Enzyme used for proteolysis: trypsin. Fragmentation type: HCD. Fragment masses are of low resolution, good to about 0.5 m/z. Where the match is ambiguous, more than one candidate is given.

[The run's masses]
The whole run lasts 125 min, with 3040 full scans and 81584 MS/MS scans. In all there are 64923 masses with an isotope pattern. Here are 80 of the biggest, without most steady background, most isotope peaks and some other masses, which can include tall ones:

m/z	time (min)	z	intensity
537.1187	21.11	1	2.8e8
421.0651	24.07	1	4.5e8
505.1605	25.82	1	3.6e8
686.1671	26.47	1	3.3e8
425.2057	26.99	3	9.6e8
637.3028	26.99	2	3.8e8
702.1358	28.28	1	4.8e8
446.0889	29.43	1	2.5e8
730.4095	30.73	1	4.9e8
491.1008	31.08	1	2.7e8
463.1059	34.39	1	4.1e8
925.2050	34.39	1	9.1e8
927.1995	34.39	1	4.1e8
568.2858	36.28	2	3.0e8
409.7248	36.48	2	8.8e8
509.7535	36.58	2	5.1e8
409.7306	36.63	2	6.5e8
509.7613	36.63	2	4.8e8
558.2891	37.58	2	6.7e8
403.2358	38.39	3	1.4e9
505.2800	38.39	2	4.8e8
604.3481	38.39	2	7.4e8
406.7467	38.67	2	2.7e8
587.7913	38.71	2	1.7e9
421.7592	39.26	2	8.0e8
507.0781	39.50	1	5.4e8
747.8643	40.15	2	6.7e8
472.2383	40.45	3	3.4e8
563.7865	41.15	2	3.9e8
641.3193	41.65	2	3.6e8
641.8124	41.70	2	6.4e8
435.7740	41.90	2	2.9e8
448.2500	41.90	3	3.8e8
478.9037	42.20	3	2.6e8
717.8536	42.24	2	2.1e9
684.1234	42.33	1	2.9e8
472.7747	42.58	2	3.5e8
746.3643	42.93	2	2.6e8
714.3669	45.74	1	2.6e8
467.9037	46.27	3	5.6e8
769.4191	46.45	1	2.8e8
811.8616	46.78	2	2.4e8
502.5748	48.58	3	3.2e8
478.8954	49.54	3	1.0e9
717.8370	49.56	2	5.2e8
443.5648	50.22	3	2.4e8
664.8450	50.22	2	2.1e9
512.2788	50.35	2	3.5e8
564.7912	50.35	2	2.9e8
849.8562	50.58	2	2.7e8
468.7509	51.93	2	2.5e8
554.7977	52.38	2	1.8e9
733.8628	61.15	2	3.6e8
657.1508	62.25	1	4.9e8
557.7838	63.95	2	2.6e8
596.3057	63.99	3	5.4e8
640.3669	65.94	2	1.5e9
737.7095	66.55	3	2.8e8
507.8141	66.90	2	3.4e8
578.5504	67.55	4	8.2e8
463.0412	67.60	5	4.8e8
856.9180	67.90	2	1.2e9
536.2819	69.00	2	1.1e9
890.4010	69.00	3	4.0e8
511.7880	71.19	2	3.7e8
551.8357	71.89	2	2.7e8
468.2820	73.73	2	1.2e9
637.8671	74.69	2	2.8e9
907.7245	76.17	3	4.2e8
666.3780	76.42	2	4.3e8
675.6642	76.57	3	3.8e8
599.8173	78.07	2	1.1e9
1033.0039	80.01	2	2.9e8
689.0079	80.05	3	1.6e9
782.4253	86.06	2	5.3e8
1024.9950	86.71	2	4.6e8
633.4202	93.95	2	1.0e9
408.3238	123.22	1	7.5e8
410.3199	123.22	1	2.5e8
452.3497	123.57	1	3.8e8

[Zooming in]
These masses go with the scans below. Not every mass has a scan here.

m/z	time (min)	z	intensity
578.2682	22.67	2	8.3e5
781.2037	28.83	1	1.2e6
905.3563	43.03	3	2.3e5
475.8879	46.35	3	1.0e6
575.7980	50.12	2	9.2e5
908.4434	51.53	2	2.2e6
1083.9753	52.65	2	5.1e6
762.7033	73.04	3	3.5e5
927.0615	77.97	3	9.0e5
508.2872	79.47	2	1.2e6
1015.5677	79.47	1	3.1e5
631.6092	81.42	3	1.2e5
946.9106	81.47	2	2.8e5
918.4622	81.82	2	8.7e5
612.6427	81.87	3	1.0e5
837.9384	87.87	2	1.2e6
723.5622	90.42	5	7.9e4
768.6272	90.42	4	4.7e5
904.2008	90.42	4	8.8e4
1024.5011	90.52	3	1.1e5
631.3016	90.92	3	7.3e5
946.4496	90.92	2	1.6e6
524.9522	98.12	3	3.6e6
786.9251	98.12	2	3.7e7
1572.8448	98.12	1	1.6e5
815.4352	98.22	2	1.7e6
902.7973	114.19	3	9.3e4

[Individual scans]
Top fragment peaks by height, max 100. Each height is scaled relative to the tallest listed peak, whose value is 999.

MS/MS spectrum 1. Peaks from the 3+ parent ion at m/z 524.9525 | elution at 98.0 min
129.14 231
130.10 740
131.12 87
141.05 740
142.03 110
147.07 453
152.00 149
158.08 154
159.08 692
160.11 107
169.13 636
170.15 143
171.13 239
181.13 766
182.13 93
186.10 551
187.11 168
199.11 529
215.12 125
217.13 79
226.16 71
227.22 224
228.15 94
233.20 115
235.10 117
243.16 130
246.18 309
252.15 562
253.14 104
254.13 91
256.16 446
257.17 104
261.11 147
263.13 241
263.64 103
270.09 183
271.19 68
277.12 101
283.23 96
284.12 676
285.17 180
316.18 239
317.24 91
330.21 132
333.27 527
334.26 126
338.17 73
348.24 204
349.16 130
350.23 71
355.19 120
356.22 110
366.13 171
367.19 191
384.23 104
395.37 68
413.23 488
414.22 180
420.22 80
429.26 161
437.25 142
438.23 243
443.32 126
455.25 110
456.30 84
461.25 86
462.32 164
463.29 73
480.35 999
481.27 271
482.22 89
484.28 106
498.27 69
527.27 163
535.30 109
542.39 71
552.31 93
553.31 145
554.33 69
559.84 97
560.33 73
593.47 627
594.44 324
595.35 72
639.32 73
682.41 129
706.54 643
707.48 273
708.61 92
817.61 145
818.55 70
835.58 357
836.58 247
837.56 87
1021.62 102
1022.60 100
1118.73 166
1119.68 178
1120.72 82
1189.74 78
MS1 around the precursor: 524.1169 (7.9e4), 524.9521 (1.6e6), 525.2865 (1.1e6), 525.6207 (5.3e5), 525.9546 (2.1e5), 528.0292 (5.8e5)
Call: ANPTAPWELIFSVK
Reliability: 99%
Alternatives: none
Peaks accounted for: 129.14 y1-H2O+ | 130.10 y1-NH3+ | 147.07 y1+ | 159.08 Imm-W | 169.13 b2-NH3+ | 186.10 b2+ | 246.18 y2+ | 283.23 b3+ | 333.27 y3+ | 367.19 b4-NH3+ | 384.23 b4+ | 437.25 b5-H2O+ | 438.23 b5-NH3+ | 455.25 b5+ | 462.32 y4-H2O+ | 480.35 y4+ | 481.27 y4+ isotope | 535.30 b6-NH3+ | 552.31 b6+ | 559.84 y9++ | 593.47 y5+ | 594.44 y5+ isotope | 706.54 y6+ | 707.48 y6+ isotope | 835.58 y7+ | 836.58 y7+ isotope | 1021.62 y8+ | 1118.73 y9+ | 1189.74 y10+

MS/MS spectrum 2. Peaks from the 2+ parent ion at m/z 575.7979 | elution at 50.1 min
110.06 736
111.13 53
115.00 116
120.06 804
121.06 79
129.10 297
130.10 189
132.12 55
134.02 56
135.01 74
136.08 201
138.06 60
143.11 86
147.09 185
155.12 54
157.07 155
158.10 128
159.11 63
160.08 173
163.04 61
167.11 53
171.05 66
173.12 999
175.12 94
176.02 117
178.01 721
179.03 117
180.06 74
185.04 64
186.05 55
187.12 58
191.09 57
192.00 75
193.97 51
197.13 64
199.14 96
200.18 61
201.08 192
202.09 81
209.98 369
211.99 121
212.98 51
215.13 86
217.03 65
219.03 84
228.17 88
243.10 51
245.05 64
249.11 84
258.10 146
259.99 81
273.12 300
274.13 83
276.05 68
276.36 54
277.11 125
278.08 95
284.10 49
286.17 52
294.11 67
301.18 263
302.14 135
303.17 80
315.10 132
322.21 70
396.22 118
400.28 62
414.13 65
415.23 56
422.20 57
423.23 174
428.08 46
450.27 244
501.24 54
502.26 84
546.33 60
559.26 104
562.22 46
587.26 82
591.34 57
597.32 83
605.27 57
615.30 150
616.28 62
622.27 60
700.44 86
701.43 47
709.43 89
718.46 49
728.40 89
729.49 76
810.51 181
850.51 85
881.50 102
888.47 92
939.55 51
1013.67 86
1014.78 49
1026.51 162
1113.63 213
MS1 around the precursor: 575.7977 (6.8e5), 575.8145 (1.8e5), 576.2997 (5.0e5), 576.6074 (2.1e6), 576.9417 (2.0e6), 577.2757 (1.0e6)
Call: HYLSNIFEK
Reliability: 99%
Alternatives: none
Peaks accounted for: 120.06 Imm-F | 129.10 y1-H2O+ | 136.08 Imm-Y | 147.09 y1+ | 258.10 y2-H2O+ | 273.12 a2+ | 276.05 y2+ | 301.18 b2+ | 396.22 b3-H2O+ | 414.13 b3+ | 423.23 y3+ | 501.24 b4+ | 597.32 b5-H2O+ | 615.30 b5+ | 616.28 b5+ isotope | 728.40 b6+ | 850.51 y7+ | 1013.67 y8+ | 1014.78 y8+ isotope

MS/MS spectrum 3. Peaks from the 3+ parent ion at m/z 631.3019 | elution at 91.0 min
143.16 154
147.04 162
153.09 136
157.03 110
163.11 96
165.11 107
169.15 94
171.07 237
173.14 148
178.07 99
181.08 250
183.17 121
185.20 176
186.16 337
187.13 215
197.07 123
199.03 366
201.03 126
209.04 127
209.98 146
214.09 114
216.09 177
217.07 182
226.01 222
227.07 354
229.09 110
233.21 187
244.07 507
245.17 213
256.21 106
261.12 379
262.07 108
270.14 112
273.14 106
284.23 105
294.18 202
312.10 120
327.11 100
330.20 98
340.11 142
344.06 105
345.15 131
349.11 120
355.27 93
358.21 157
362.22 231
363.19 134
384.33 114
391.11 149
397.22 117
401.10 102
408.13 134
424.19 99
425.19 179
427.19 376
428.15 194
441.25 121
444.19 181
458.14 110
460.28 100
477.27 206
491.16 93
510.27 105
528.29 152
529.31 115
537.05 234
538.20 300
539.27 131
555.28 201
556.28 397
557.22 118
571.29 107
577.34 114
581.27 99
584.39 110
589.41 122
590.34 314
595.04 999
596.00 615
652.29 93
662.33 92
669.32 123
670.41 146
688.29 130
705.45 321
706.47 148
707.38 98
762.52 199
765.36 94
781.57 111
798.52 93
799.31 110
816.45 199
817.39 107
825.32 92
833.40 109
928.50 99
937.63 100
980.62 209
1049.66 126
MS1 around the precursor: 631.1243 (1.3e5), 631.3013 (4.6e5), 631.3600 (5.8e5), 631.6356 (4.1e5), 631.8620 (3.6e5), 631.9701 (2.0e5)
Call: DQPTIDEIFQDLDTNK
Reliability: 99%
Alternatives: none
Peaks accounted for: 147.04 y1+ | 216.09 a2+ | 227.07 b2-NH3+ | 244.07 b2+ | 261.12 y2+ | 345.15 y3-NH3+ | 362.22 y3+ | 424.19 b4-H2O+ | 425.19 b4-NH3+ | 477.27 y4+ | 555.28 b5+ | 590.34 y5+ | 652.29 b6-H2O+ or b11++ | 669.32 y11++ | 670.41 b6+ | 688.29 y6-NH3+ | 705.45 y6+ | 706.47 y6+ isotope | 799.31 b7+ | 833.40 y7+

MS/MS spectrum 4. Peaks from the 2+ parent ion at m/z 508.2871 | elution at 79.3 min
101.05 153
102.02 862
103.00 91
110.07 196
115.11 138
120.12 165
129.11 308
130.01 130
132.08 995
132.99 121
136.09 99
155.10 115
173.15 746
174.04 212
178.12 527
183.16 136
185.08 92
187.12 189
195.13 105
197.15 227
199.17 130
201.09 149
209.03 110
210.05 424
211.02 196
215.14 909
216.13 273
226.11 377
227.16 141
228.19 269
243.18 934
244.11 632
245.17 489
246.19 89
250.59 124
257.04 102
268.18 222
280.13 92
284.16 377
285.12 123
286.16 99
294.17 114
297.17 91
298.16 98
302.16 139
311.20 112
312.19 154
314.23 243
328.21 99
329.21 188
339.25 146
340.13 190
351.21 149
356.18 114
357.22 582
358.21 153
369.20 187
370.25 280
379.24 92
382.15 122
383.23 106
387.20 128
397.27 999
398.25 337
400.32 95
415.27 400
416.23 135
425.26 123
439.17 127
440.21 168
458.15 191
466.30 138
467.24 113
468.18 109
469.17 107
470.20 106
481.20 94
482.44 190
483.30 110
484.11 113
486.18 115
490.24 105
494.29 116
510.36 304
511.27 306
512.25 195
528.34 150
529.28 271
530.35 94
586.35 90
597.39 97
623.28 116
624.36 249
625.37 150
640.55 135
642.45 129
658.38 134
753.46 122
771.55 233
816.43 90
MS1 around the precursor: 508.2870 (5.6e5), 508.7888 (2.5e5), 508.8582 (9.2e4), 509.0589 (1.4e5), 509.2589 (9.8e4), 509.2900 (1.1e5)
Call: LEATINELI
Reliability: 95%
Alternatives: none
Peaks accounted for: 132.08 y1+ | 215.14 a2+ | 243.18 b2+ | 314.23 b3+ | 397.27 b4-H2O+ | 398.25 b4-H2O+ isotope | 415.27 b4+ | 416.23 b4+ isotope | 510.36 b5-H2O+ | 528.34 b5+ | 624.36 b6-H2O+ | 642.45 b6+ | 753.46 b7-H2O+

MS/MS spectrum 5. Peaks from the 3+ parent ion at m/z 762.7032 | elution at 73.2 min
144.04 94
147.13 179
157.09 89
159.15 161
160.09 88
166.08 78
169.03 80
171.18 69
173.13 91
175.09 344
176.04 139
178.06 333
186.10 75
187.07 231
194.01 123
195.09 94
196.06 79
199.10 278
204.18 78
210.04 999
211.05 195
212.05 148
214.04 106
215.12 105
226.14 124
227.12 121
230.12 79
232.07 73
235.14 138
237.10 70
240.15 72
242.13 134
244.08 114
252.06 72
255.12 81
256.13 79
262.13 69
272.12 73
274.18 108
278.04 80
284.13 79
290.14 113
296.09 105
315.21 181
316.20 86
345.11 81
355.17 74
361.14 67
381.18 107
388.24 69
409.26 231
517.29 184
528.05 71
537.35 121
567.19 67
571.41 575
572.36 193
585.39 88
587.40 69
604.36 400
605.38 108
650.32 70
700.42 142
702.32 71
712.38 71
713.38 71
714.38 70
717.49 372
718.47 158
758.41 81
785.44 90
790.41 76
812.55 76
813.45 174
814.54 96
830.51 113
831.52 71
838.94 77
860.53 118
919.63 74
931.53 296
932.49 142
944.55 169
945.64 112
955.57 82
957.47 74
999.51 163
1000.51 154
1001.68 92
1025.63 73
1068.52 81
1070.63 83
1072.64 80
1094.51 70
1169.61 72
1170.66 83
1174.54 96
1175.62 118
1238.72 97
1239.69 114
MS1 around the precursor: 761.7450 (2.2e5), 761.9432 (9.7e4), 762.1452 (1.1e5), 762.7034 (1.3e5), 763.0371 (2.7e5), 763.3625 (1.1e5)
Call: FSDVAHGVWIGSVAC(+57.02)EPLADR
Reliability: 99%
Alternatives: none
Peaks accounted for: 159.15 Imm-W | 175.09 y1+ | 235.14 b2+ | 272.12 y2-H2O+ | 290.14 y2+ | 361.14 y3+ | 571.41 y5+ | 572.36 y5+ isotope | 585.39 b11++ | 700.42 y6+ | 813.45 b8+ | 814.54 b8+ isotope | 860.53 y7+ | 919.63 y17++ | 931.53 y8+ | 932.49 y8+ isotope | 999.51 b9+ | 1169.61 b11+ | 1174.54 y11+

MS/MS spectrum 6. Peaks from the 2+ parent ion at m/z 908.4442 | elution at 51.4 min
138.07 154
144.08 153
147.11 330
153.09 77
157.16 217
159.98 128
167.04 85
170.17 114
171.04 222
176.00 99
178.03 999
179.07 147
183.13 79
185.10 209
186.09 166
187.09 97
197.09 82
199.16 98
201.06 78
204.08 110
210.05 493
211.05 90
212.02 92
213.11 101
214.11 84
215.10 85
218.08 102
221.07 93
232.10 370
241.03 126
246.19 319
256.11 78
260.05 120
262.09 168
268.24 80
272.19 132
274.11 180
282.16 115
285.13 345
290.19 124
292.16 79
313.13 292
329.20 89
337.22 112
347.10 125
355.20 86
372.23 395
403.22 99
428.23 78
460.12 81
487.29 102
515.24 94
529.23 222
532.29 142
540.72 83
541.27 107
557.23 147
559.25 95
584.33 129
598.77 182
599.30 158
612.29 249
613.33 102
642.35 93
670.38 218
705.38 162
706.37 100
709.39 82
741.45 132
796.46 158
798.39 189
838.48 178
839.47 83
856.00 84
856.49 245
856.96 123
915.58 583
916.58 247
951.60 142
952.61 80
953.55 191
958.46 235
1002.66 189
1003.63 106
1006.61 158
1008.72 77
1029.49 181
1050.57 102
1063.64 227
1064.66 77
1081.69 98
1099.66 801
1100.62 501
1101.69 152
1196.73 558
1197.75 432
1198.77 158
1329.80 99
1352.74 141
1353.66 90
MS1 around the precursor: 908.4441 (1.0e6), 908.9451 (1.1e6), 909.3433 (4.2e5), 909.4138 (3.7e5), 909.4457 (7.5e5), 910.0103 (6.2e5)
Call: ALSM(+57.02)C(+57.02)PPSPLGC(+57.02)ELVK
Reliability: 55%
Alternatives: (+57.02)-ALSMC(+57.02)PPSPLGC(+57.02)ELVK, probability 15%
Peaks accounted for, assuming the first: 147.11 y1+ | 157.16 a2+ | 185.10 b2+ | 246.19 y2+ | 272.19 b3+ | 460.12 b4+ | 705.38 y6+ | 796.46 b7-H2O+ | 915.58 y8+ | 916.58 y8+ isotope | 1002.66 y9+ | 1003.63 y9+ isotope | 1081.69 y10-H2O+ | 1099.66 y10+ | 1100.62 y10+ isotope | 1196.73 y11+ | 1197.75 y11+ isotope

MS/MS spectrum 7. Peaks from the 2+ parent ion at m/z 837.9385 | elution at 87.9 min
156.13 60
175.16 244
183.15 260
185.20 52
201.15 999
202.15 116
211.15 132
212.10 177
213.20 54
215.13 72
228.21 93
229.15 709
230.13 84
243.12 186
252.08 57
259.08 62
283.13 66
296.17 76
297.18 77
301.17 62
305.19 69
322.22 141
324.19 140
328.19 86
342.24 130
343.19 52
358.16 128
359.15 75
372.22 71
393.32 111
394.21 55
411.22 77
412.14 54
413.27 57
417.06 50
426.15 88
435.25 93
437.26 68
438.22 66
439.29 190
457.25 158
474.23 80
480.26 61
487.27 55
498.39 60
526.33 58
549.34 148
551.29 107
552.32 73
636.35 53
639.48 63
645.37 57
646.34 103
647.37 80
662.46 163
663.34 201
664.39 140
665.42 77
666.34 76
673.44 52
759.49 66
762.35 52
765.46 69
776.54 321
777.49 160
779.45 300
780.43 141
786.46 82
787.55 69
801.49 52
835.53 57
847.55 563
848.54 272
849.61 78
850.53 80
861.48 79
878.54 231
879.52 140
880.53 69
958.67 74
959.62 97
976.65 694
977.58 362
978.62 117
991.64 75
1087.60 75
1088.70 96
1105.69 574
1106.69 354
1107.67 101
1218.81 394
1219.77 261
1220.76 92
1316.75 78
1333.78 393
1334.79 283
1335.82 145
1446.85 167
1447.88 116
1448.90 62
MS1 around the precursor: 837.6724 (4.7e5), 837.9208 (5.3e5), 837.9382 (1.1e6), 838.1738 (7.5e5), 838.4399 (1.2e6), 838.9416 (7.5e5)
Call: LDKLNNQSFGTDLPL
Reliability: 80%
Alternatives: none
Peaks accounted for: 201.15 a2+ | 211.15 b2-H2O+ or y2-H2O+ | 229.15 y2+ or b2+ | 324.19 y3-H2O+ | 342.24 y3+ | 439.29 y4-H2O+ | 457.25 y4+ | 762.35 y7+ | 959.62 y9-H2O+ | 977.58 y9+ | 978.62 y9+ isotope | 1218.81 b11+ | 1219.77 b11+ isotope | 1316.75 b12-NH3+ | 1333.78 b12+ | 1334.79 b12+ isotope | 1446.85 y13+ or b13+

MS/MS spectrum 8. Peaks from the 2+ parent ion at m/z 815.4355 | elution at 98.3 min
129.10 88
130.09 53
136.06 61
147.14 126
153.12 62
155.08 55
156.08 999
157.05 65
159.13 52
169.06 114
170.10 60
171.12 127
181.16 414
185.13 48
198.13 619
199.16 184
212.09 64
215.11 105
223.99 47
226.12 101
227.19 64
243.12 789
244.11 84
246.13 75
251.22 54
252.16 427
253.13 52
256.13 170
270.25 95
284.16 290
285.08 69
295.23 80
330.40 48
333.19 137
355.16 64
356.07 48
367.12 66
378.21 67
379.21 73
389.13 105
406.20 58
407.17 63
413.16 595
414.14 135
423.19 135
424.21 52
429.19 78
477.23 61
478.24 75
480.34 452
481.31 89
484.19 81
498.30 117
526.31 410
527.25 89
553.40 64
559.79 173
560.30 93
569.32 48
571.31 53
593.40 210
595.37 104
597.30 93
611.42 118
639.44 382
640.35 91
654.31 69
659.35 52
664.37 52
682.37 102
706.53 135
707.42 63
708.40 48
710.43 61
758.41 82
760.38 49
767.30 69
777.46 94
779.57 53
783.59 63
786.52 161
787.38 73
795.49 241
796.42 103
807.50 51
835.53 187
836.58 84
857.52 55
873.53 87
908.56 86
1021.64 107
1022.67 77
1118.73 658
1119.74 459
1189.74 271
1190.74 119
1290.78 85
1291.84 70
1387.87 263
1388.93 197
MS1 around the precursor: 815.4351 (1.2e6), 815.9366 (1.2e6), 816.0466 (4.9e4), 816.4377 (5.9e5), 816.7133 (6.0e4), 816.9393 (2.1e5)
Relative to scan 1, the neutral mass is about 57.02 Da heavier. Shared peaks include that scan's y4+, y5+, y6+, y7+, y8+, y9+, y9++ and y10+. Moved by the same mass: that scan's b2+ to 243.12.
Call: (+57.02)-ANPTAPWELIFSVK
Reliability: 55%
Alternatives: none
Peaks accounted for: 129.10 b1+ | 147.14 y1+ | 159.13 Imm-W | 215.11 a2+ | 226.12 b2-NH3+ | 243.12 b2+ | 246.13 y2+ | 333.19 y3+ | 423.19 b4-H2O+ | 480.34 y4+ | 481.31 y4+ isotope | 559.79 y9++ | 593.40 y5+ | 595.37 y10++ | 706.53 y6+ | 707.42 y6+ isotope | 777.46 b7-H2O+ | 795.49 b7+ | 796.42 b7+ isotope | 835.53 y7+ | 836.58 y7+ isotope | 1021.64 y8+ | 1022.67 y8+ isotope | 1118.73 y9+ | 1119.74 y9+ isotope | 1189.74 y10+ | 1190.74 y10+ isotope | 1290.78 y11+ | 1291.84 y11+ isotope | 1387.87 y12+ | 1388.93 y12+ isotope

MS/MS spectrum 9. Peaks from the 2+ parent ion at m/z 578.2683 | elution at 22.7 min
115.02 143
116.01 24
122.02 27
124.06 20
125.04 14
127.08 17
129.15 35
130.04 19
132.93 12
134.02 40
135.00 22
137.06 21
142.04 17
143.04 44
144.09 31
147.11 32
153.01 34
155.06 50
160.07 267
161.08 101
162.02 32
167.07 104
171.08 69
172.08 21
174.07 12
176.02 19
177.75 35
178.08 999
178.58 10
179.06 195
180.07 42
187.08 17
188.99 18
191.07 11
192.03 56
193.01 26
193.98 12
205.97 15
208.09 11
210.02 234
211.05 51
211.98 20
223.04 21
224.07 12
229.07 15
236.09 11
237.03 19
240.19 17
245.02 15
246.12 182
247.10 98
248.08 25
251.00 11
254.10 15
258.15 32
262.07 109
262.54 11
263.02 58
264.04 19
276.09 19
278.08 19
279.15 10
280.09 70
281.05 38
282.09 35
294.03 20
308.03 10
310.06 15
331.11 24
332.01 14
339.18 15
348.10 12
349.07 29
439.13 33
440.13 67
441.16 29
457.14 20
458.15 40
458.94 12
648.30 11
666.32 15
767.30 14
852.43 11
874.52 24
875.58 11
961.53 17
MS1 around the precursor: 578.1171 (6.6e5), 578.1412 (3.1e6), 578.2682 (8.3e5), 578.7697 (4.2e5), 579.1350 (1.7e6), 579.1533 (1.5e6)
Call: (+57.02)-HSGPDDTIEK
Reliability: 25%
Alternatives: H(+57.02)SGPDDTIEK, probability 15%
Peaks accounted for, assuming the first: 129.15 y1-H2O+ | 147.11 y1+ | 167.07 a1+ | 258.15 y2-H2O+ | 874.52 y8+ | 875.58 y8+ isotope

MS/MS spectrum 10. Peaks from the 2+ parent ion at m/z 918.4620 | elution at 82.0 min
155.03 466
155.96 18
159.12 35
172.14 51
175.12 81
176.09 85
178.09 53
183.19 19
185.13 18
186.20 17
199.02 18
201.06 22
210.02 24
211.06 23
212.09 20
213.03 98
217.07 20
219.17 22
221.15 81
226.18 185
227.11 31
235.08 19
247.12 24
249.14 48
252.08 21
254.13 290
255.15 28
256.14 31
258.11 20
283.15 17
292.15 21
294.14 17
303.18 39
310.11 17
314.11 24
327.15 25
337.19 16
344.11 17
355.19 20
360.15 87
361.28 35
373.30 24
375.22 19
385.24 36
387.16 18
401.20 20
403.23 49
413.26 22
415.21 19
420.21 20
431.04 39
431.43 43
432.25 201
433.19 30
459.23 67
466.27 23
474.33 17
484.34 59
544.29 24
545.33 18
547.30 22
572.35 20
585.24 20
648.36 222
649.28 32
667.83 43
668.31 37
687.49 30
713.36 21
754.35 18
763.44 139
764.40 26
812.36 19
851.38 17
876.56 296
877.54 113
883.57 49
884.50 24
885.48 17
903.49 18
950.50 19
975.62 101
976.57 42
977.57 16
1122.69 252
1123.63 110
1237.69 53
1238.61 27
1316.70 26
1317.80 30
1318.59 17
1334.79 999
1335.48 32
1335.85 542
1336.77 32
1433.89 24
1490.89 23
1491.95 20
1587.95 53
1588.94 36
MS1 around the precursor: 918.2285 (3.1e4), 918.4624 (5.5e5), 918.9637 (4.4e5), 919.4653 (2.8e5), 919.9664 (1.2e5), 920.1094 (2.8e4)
Call: FTPGVPDFVLDTDASVR
Reliability: 99%
Alternatives: none
Peaks accounted for: 175.12 y1+ | 221.15 a2+ | 249.14 b2+ | 361.28 y3+ | 385.24 b4-H2O+ | 403.23 b4+ | 432.25 y4+ | 433.19 y4+ isotope | 484.34 b5-H2O+ | 547.30 y5+ | 648.36 y6+ | 649.28 y6+ isotope | 763.44 y7+ | 764.40 y7+ isotope | 876.56 y8+ | 877.54 y8+ isotope | 975.62 y9+ | 976.57 y9+ isotope | 1122.69 y10+ | 1123.63 y10+ isotope | 1237.69 y11+ | 1238.61 y11+ isotope | 1316.70 y12-H2O+ | 1317.80 y12-NH3+ | 1334.79 y12+ | 1433.89 y13+ | 1490.89 y14+ | 1491.95 y14+ isotope | 1587.95 y15+ | 1588.94 y15+ isotope

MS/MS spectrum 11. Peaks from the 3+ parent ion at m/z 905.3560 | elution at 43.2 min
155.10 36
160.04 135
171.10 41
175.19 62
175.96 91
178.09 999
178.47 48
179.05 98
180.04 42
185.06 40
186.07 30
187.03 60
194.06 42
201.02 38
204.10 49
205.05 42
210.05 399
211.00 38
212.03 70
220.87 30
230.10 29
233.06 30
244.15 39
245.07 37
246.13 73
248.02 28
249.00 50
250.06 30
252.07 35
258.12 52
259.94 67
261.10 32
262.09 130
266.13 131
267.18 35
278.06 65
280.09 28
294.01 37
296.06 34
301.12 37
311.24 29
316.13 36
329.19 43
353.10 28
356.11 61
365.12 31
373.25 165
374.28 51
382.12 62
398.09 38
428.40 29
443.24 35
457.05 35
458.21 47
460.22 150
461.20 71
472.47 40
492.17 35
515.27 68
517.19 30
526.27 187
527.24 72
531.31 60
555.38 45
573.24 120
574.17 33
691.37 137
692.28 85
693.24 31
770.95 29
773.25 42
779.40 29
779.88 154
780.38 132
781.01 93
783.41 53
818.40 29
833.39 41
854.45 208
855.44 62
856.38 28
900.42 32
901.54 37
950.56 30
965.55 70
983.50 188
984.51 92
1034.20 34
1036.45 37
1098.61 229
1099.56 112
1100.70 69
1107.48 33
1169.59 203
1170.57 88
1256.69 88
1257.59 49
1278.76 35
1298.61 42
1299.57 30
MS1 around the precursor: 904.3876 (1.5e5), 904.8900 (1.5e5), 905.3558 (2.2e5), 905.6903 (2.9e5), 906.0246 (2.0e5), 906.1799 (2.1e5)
Call: HQPYPC(+57.02)AEDAEC(+57.02)SADEYC(+57.02)ASPTR
Reliability: 99%
Alternatives: none
Peaks accounted for: 175.19 y1+ | 266.13 b2+ | 373.25 y3+ | 374.28 y3+ isotope | 460.22 y4+ | 526.27 b4+ | 527.24 b4+ isotope | 531.31 y5+ | 691.37 y6+ | 783.41 b6+ | 854.45 y7+ or b7+ | 983.50 y8+ or b8+ | 1098.61 y9+ | 1099.56 y9+ isotope | 1169.59 y10+ or b10+ | 1256.69 y11+ | 1257.59 y11+ isotope | 1298.61 b11+ | 1299.57 b11+ isotope

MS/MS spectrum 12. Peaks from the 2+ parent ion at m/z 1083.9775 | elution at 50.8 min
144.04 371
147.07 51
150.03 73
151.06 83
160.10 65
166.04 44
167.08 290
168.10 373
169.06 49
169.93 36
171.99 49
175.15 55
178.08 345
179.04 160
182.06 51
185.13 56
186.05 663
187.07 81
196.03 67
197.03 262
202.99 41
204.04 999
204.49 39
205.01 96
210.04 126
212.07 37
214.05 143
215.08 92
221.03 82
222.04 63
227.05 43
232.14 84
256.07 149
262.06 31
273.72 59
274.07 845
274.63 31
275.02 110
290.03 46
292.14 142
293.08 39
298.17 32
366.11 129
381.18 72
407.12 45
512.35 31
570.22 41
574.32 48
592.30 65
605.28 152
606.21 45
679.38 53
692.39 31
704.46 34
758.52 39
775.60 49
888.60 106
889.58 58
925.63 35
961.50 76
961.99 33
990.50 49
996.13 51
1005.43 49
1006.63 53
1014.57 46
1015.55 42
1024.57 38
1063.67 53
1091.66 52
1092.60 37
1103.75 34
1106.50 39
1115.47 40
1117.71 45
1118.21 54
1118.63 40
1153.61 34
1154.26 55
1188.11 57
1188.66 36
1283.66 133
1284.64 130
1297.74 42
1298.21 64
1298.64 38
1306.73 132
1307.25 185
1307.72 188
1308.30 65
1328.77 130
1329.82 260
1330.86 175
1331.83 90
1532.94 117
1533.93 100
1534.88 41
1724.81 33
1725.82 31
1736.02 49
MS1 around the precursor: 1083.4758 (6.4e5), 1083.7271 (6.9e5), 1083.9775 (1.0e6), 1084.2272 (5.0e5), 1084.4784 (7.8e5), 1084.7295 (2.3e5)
Call: no peptide assigned

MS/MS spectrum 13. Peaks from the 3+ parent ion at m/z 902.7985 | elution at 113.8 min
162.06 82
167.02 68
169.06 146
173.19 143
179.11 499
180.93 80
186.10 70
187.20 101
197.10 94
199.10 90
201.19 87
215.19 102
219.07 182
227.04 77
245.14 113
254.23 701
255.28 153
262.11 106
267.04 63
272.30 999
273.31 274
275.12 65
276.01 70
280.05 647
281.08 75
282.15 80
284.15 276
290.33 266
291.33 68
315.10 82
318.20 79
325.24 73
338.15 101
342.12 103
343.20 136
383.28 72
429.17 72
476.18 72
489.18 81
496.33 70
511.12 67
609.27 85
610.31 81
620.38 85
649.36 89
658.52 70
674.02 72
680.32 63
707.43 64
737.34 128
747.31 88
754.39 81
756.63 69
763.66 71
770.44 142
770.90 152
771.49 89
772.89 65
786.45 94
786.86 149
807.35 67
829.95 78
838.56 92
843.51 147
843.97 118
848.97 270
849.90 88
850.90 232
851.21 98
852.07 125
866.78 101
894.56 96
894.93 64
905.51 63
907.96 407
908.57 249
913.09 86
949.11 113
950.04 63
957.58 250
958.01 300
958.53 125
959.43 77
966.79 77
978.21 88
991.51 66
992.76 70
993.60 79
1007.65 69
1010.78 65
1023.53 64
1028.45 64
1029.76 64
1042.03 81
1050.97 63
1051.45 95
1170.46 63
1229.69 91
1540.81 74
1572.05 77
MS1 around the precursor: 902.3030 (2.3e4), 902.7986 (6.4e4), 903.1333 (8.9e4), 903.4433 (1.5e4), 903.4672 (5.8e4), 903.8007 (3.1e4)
Call: KFPSGTFEQISHLVNEVVSLTITC(+57.02)
Reliability: 98%
Alternatives: none
Peaks accounted for: 179.11 y1+ | 187.20 b3++ | 262.11 y2-H2O+ | 276.01 b2+ | 280.05 y2+ | 383.28 b7++ | 476.18 y4-H2O+ | 680.32 b12++ | 737.34 b13++ or a7+ | 747.31 b7-H2O+ | 786.45 y14++ or b14++ | 894.56 b8+ | 907.96 b16++ | 957.58 b17++

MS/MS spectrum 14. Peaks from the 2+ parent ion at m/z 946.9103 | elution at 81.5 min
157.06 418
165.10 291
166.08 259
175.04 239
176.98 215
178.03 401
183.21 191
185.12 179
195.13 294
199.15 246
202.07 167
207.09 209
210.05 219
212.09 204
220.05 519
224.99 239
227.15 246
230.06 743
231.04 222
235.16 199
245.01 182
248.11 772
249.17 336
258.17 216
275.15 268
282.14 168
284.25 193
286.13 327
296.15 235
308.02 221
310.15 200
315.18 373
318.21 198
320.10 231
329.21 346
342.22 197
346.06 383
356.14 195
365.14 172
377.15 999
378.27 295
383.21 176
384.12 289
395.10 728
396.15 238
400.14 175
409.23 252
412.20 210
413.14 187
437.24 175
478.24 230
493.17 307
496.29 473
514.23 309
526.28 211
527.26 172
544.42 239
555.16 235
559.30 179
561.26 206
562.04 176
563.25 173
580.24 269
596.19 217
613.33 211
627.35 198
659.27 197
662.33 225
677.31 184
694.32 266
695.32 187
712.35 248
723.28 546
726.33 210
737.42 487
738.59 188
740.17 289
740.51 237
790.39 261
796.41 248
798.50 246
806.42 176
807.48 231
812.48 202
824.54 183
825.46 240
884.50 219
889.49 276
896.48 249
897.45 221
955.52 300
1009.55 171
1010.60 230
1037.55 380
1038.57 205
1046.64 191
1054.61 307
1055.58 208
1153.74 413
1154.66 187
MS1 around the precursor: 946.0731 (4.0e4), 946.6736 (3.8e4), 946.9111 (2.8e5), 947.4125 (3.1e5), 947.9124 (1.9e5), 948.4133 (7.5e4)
Call: C(+57.02)SFC(+57.02)NAVVMSHGTLYF
Reliability: 99%
Alternatives: none
Peaks accounted for: 220.05 a2+ | 230.06 b2-H2O+ | 248.11 b2+ | 329.21 y2+ | 377.15 b3-H2O+ | 378.27 b3-H2O+ isotope | 395.10 b3+ | 396.15 b3+ isotope | 478.24 y8++ | 555.16 b4+ | 712.35 a6+ | 723.28 b6-NH3+ | 737.42 y6+ | 738.59 y6+ isotope | 740.17 b6+ | 806.42 y7-H2O+ | 824.54 y7+ | 955.52 y8+ | 1054.61 y9+ | 1055.58 y9+ isotope | 1153.74 y10+ | 1154.66 y10+ isotope

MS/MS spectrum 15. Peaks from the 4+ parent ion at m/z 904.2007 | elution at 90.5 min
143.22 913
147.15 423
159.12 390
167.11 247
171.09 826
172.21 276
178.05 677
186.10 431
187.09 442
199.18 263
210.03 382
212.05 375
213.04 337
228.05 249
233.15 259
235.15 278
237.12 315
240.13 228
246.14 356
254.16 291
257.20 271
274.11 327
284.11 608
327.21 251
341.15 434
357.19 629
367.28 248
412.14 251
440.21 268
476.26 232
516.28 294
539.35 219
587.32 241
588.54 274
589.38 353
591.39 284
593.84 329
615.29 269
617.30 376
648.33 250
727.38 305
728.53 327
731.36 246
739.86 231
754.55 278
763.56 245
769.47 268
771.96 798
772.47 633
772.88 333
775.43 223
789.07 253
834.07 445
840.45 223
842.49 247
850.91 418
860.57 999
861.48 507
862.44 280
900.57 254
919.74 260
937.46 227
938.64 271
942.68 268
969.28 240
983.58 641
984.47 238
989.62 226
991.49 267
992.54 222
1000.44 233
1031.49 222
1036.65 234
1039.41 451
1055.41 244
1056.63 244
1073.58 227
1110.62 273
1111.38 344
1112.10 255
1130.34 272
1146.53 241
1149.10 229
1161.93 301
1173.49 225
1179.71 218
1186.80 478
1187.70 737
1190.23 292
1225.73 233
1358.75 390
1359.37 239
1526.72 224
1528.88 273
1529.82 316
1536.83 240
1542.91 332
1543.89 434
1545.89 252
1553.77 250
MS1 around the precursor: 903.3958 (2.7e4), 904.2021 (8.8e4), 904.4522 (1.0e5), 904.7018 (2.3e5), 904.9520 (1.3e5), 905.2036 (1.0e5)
Call: GLLGQFFHPFDFQVSDVHPGSDPTKPDATMVVK
Reliability: 99%
Alternatives: none
Peaks accounted for: 143.22 a2+ | 147.15 y1+ | 171.09 b2+ | 246.14 y2+ | 284.11 b3+ | 327.21 y3-H2O+ | 341.15 b4+ | 476.26 y4+ | 593.84 y17+++ or y11++ | 648.33 y6+ | 763.56 b7+ or y7+ | 771.96 b21+++ or y15++ | 840.45 y16++ | 842.49 y8-H2O+ or b23+++ | 860.57 y8+ | 861.48 y8+ isotope | 900.57 b8+ | 938.64 y18-H2O++ | 989.62 b27+++ | 991.49 y19++ | 1000.44 y27+++ | 1036.65 b18++ | 1186.80 y11+ | 1542.91 y15+

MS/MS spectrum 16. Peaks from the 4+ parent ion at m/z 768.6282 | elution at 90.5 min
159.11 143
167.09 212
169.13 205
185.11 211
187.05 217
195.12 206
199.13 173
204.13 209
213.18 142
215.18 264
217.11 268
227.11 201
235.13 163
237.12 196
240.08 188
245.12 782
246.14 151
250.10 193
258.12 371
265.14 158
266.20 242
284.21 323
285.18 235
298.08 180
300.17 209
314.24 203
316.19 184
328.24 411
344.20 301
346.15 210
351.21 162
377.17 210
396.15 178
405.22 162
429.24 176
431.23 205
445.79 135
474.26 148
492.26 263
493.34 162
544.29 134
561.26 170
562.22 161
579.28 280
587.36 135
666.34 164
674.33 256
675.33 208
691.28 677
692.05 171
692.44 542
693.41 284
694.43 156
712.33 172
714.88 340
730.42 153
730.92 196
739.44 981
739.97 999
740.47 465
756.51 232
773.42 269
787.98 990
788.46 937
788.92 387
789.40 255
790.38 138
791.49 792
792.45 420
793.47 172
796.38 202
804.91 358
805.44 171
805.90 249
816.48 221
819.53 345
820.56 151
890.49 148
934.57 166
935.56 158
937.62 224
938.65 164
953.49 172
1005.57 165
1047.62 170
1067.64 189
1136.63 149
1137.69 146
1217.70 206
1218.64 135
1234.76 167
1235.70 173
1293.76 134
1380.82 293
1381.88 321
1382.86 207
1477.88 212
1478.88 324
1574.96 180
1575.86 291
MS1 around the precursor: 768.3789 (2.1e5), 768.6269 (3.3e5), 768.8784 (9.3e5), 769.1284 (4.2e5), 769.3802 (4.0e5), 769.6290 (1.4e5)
Call: PC(+57.02)FSSLVVDETYVPPPFSDDKFIFHK
Reliability: 99%
Alternatives: none
Peaks accounted for: 240.08 b2-H2O+ | 258.12 b2+ | 266.20 y2-H2O+ | 284.21 y2+ | 377.17 a3+ | 405.22 b3+ | 431.23 y3+ | 474.26 b4-H2O+ | 492.26 b4+ | 544.29 y4+ | 561.26 b5-H2O+ | 579.28 b5+ | 674.33 b6-H2O+ or y5-NH3+ | 691.28 y5+ or y11++ | 739.44 y12++ | 773.42 b7-H2O+ | 787.98 y13++ | 791.49 b7+ | 792.45 b7+ isotope | 819.53 y6+ | 820.56 y6+ isotope | 890.49 b8+ | 934.57 y7+ | 1005.57 b9+ | 1136.63 y9+ | 1235.70 b11+ | 1380.82 y11+ | 1477.88 y12+ | 1478.88 y25-H2O++ | 1574.96 y13+

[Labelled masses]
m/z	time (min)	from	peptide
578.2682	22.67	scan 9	(+57.02)-HSGPDDTIEK (only a guess)
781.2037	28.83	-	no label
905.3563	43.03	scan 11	HQPYPC(+57.02)AEDAEC(+57.02)SADEYC(+57.02)ASPTR
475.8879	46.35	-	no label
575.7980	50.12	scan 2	HYLSNIFEK
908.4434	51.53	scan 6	ALSM(+57.02)C(+57.02)PPSPLGC(+57.02)ELVK (uncertain)
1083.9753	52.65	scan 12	no label
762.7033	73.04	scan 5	FSDVAHGVWIGSVAC(+57.02)EPLADR
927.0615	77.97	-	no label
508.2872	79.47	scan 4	LEATINELI
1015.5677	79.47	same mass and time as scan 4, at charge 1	LEATINELI
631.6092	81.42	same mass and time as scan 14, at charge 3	C(+57.02)SFC(+57.02)NAVVMSHGTLYF
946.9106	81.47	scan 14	C(+57.02)SFC(+57.02)NAVVMSHGTLYF
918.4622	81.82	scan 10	FTPGVPDFVLDTDASVR
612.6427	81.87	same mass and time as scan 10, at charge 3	FTPGVPDFVLDTDASVR
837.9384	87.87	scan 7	LDKLNNQSFGTDLPL (uncertain)
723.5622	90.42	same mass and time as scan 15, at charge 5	GLLGQFFHPFDFQVSDVHPGSDPTKPDATMVVK
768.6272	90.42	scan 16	PC(+57.02)FSSLVVDETYVPPPFSDDKFIFHK
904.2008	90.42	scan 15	GLLGQFFHPFDFQVSDVHPGSDPTKPDATMVVK
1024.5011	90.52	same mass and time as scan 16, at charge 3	PC(+57.02)FSSLVVDETYVPPPFSDDKFIFHK
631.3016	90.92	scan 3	DQPTIDEIFQDLDTNK
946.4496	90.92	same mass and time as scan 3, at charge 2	DQPTIDEIFQDLDTNK
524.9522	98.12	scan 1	ANPTAPWELIFSVK
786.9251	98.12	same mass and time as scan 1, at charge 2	ANPTAPWELIFSVK
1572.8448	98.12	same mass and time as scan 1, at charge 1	ANPTAPWELIFSVK
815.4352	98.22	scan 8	(+57.02)-ANPTAPWELIFSVK (uncertain)
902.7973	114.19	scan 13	KFPSGTFEQISHLVNEVVSLTITC(+57.02)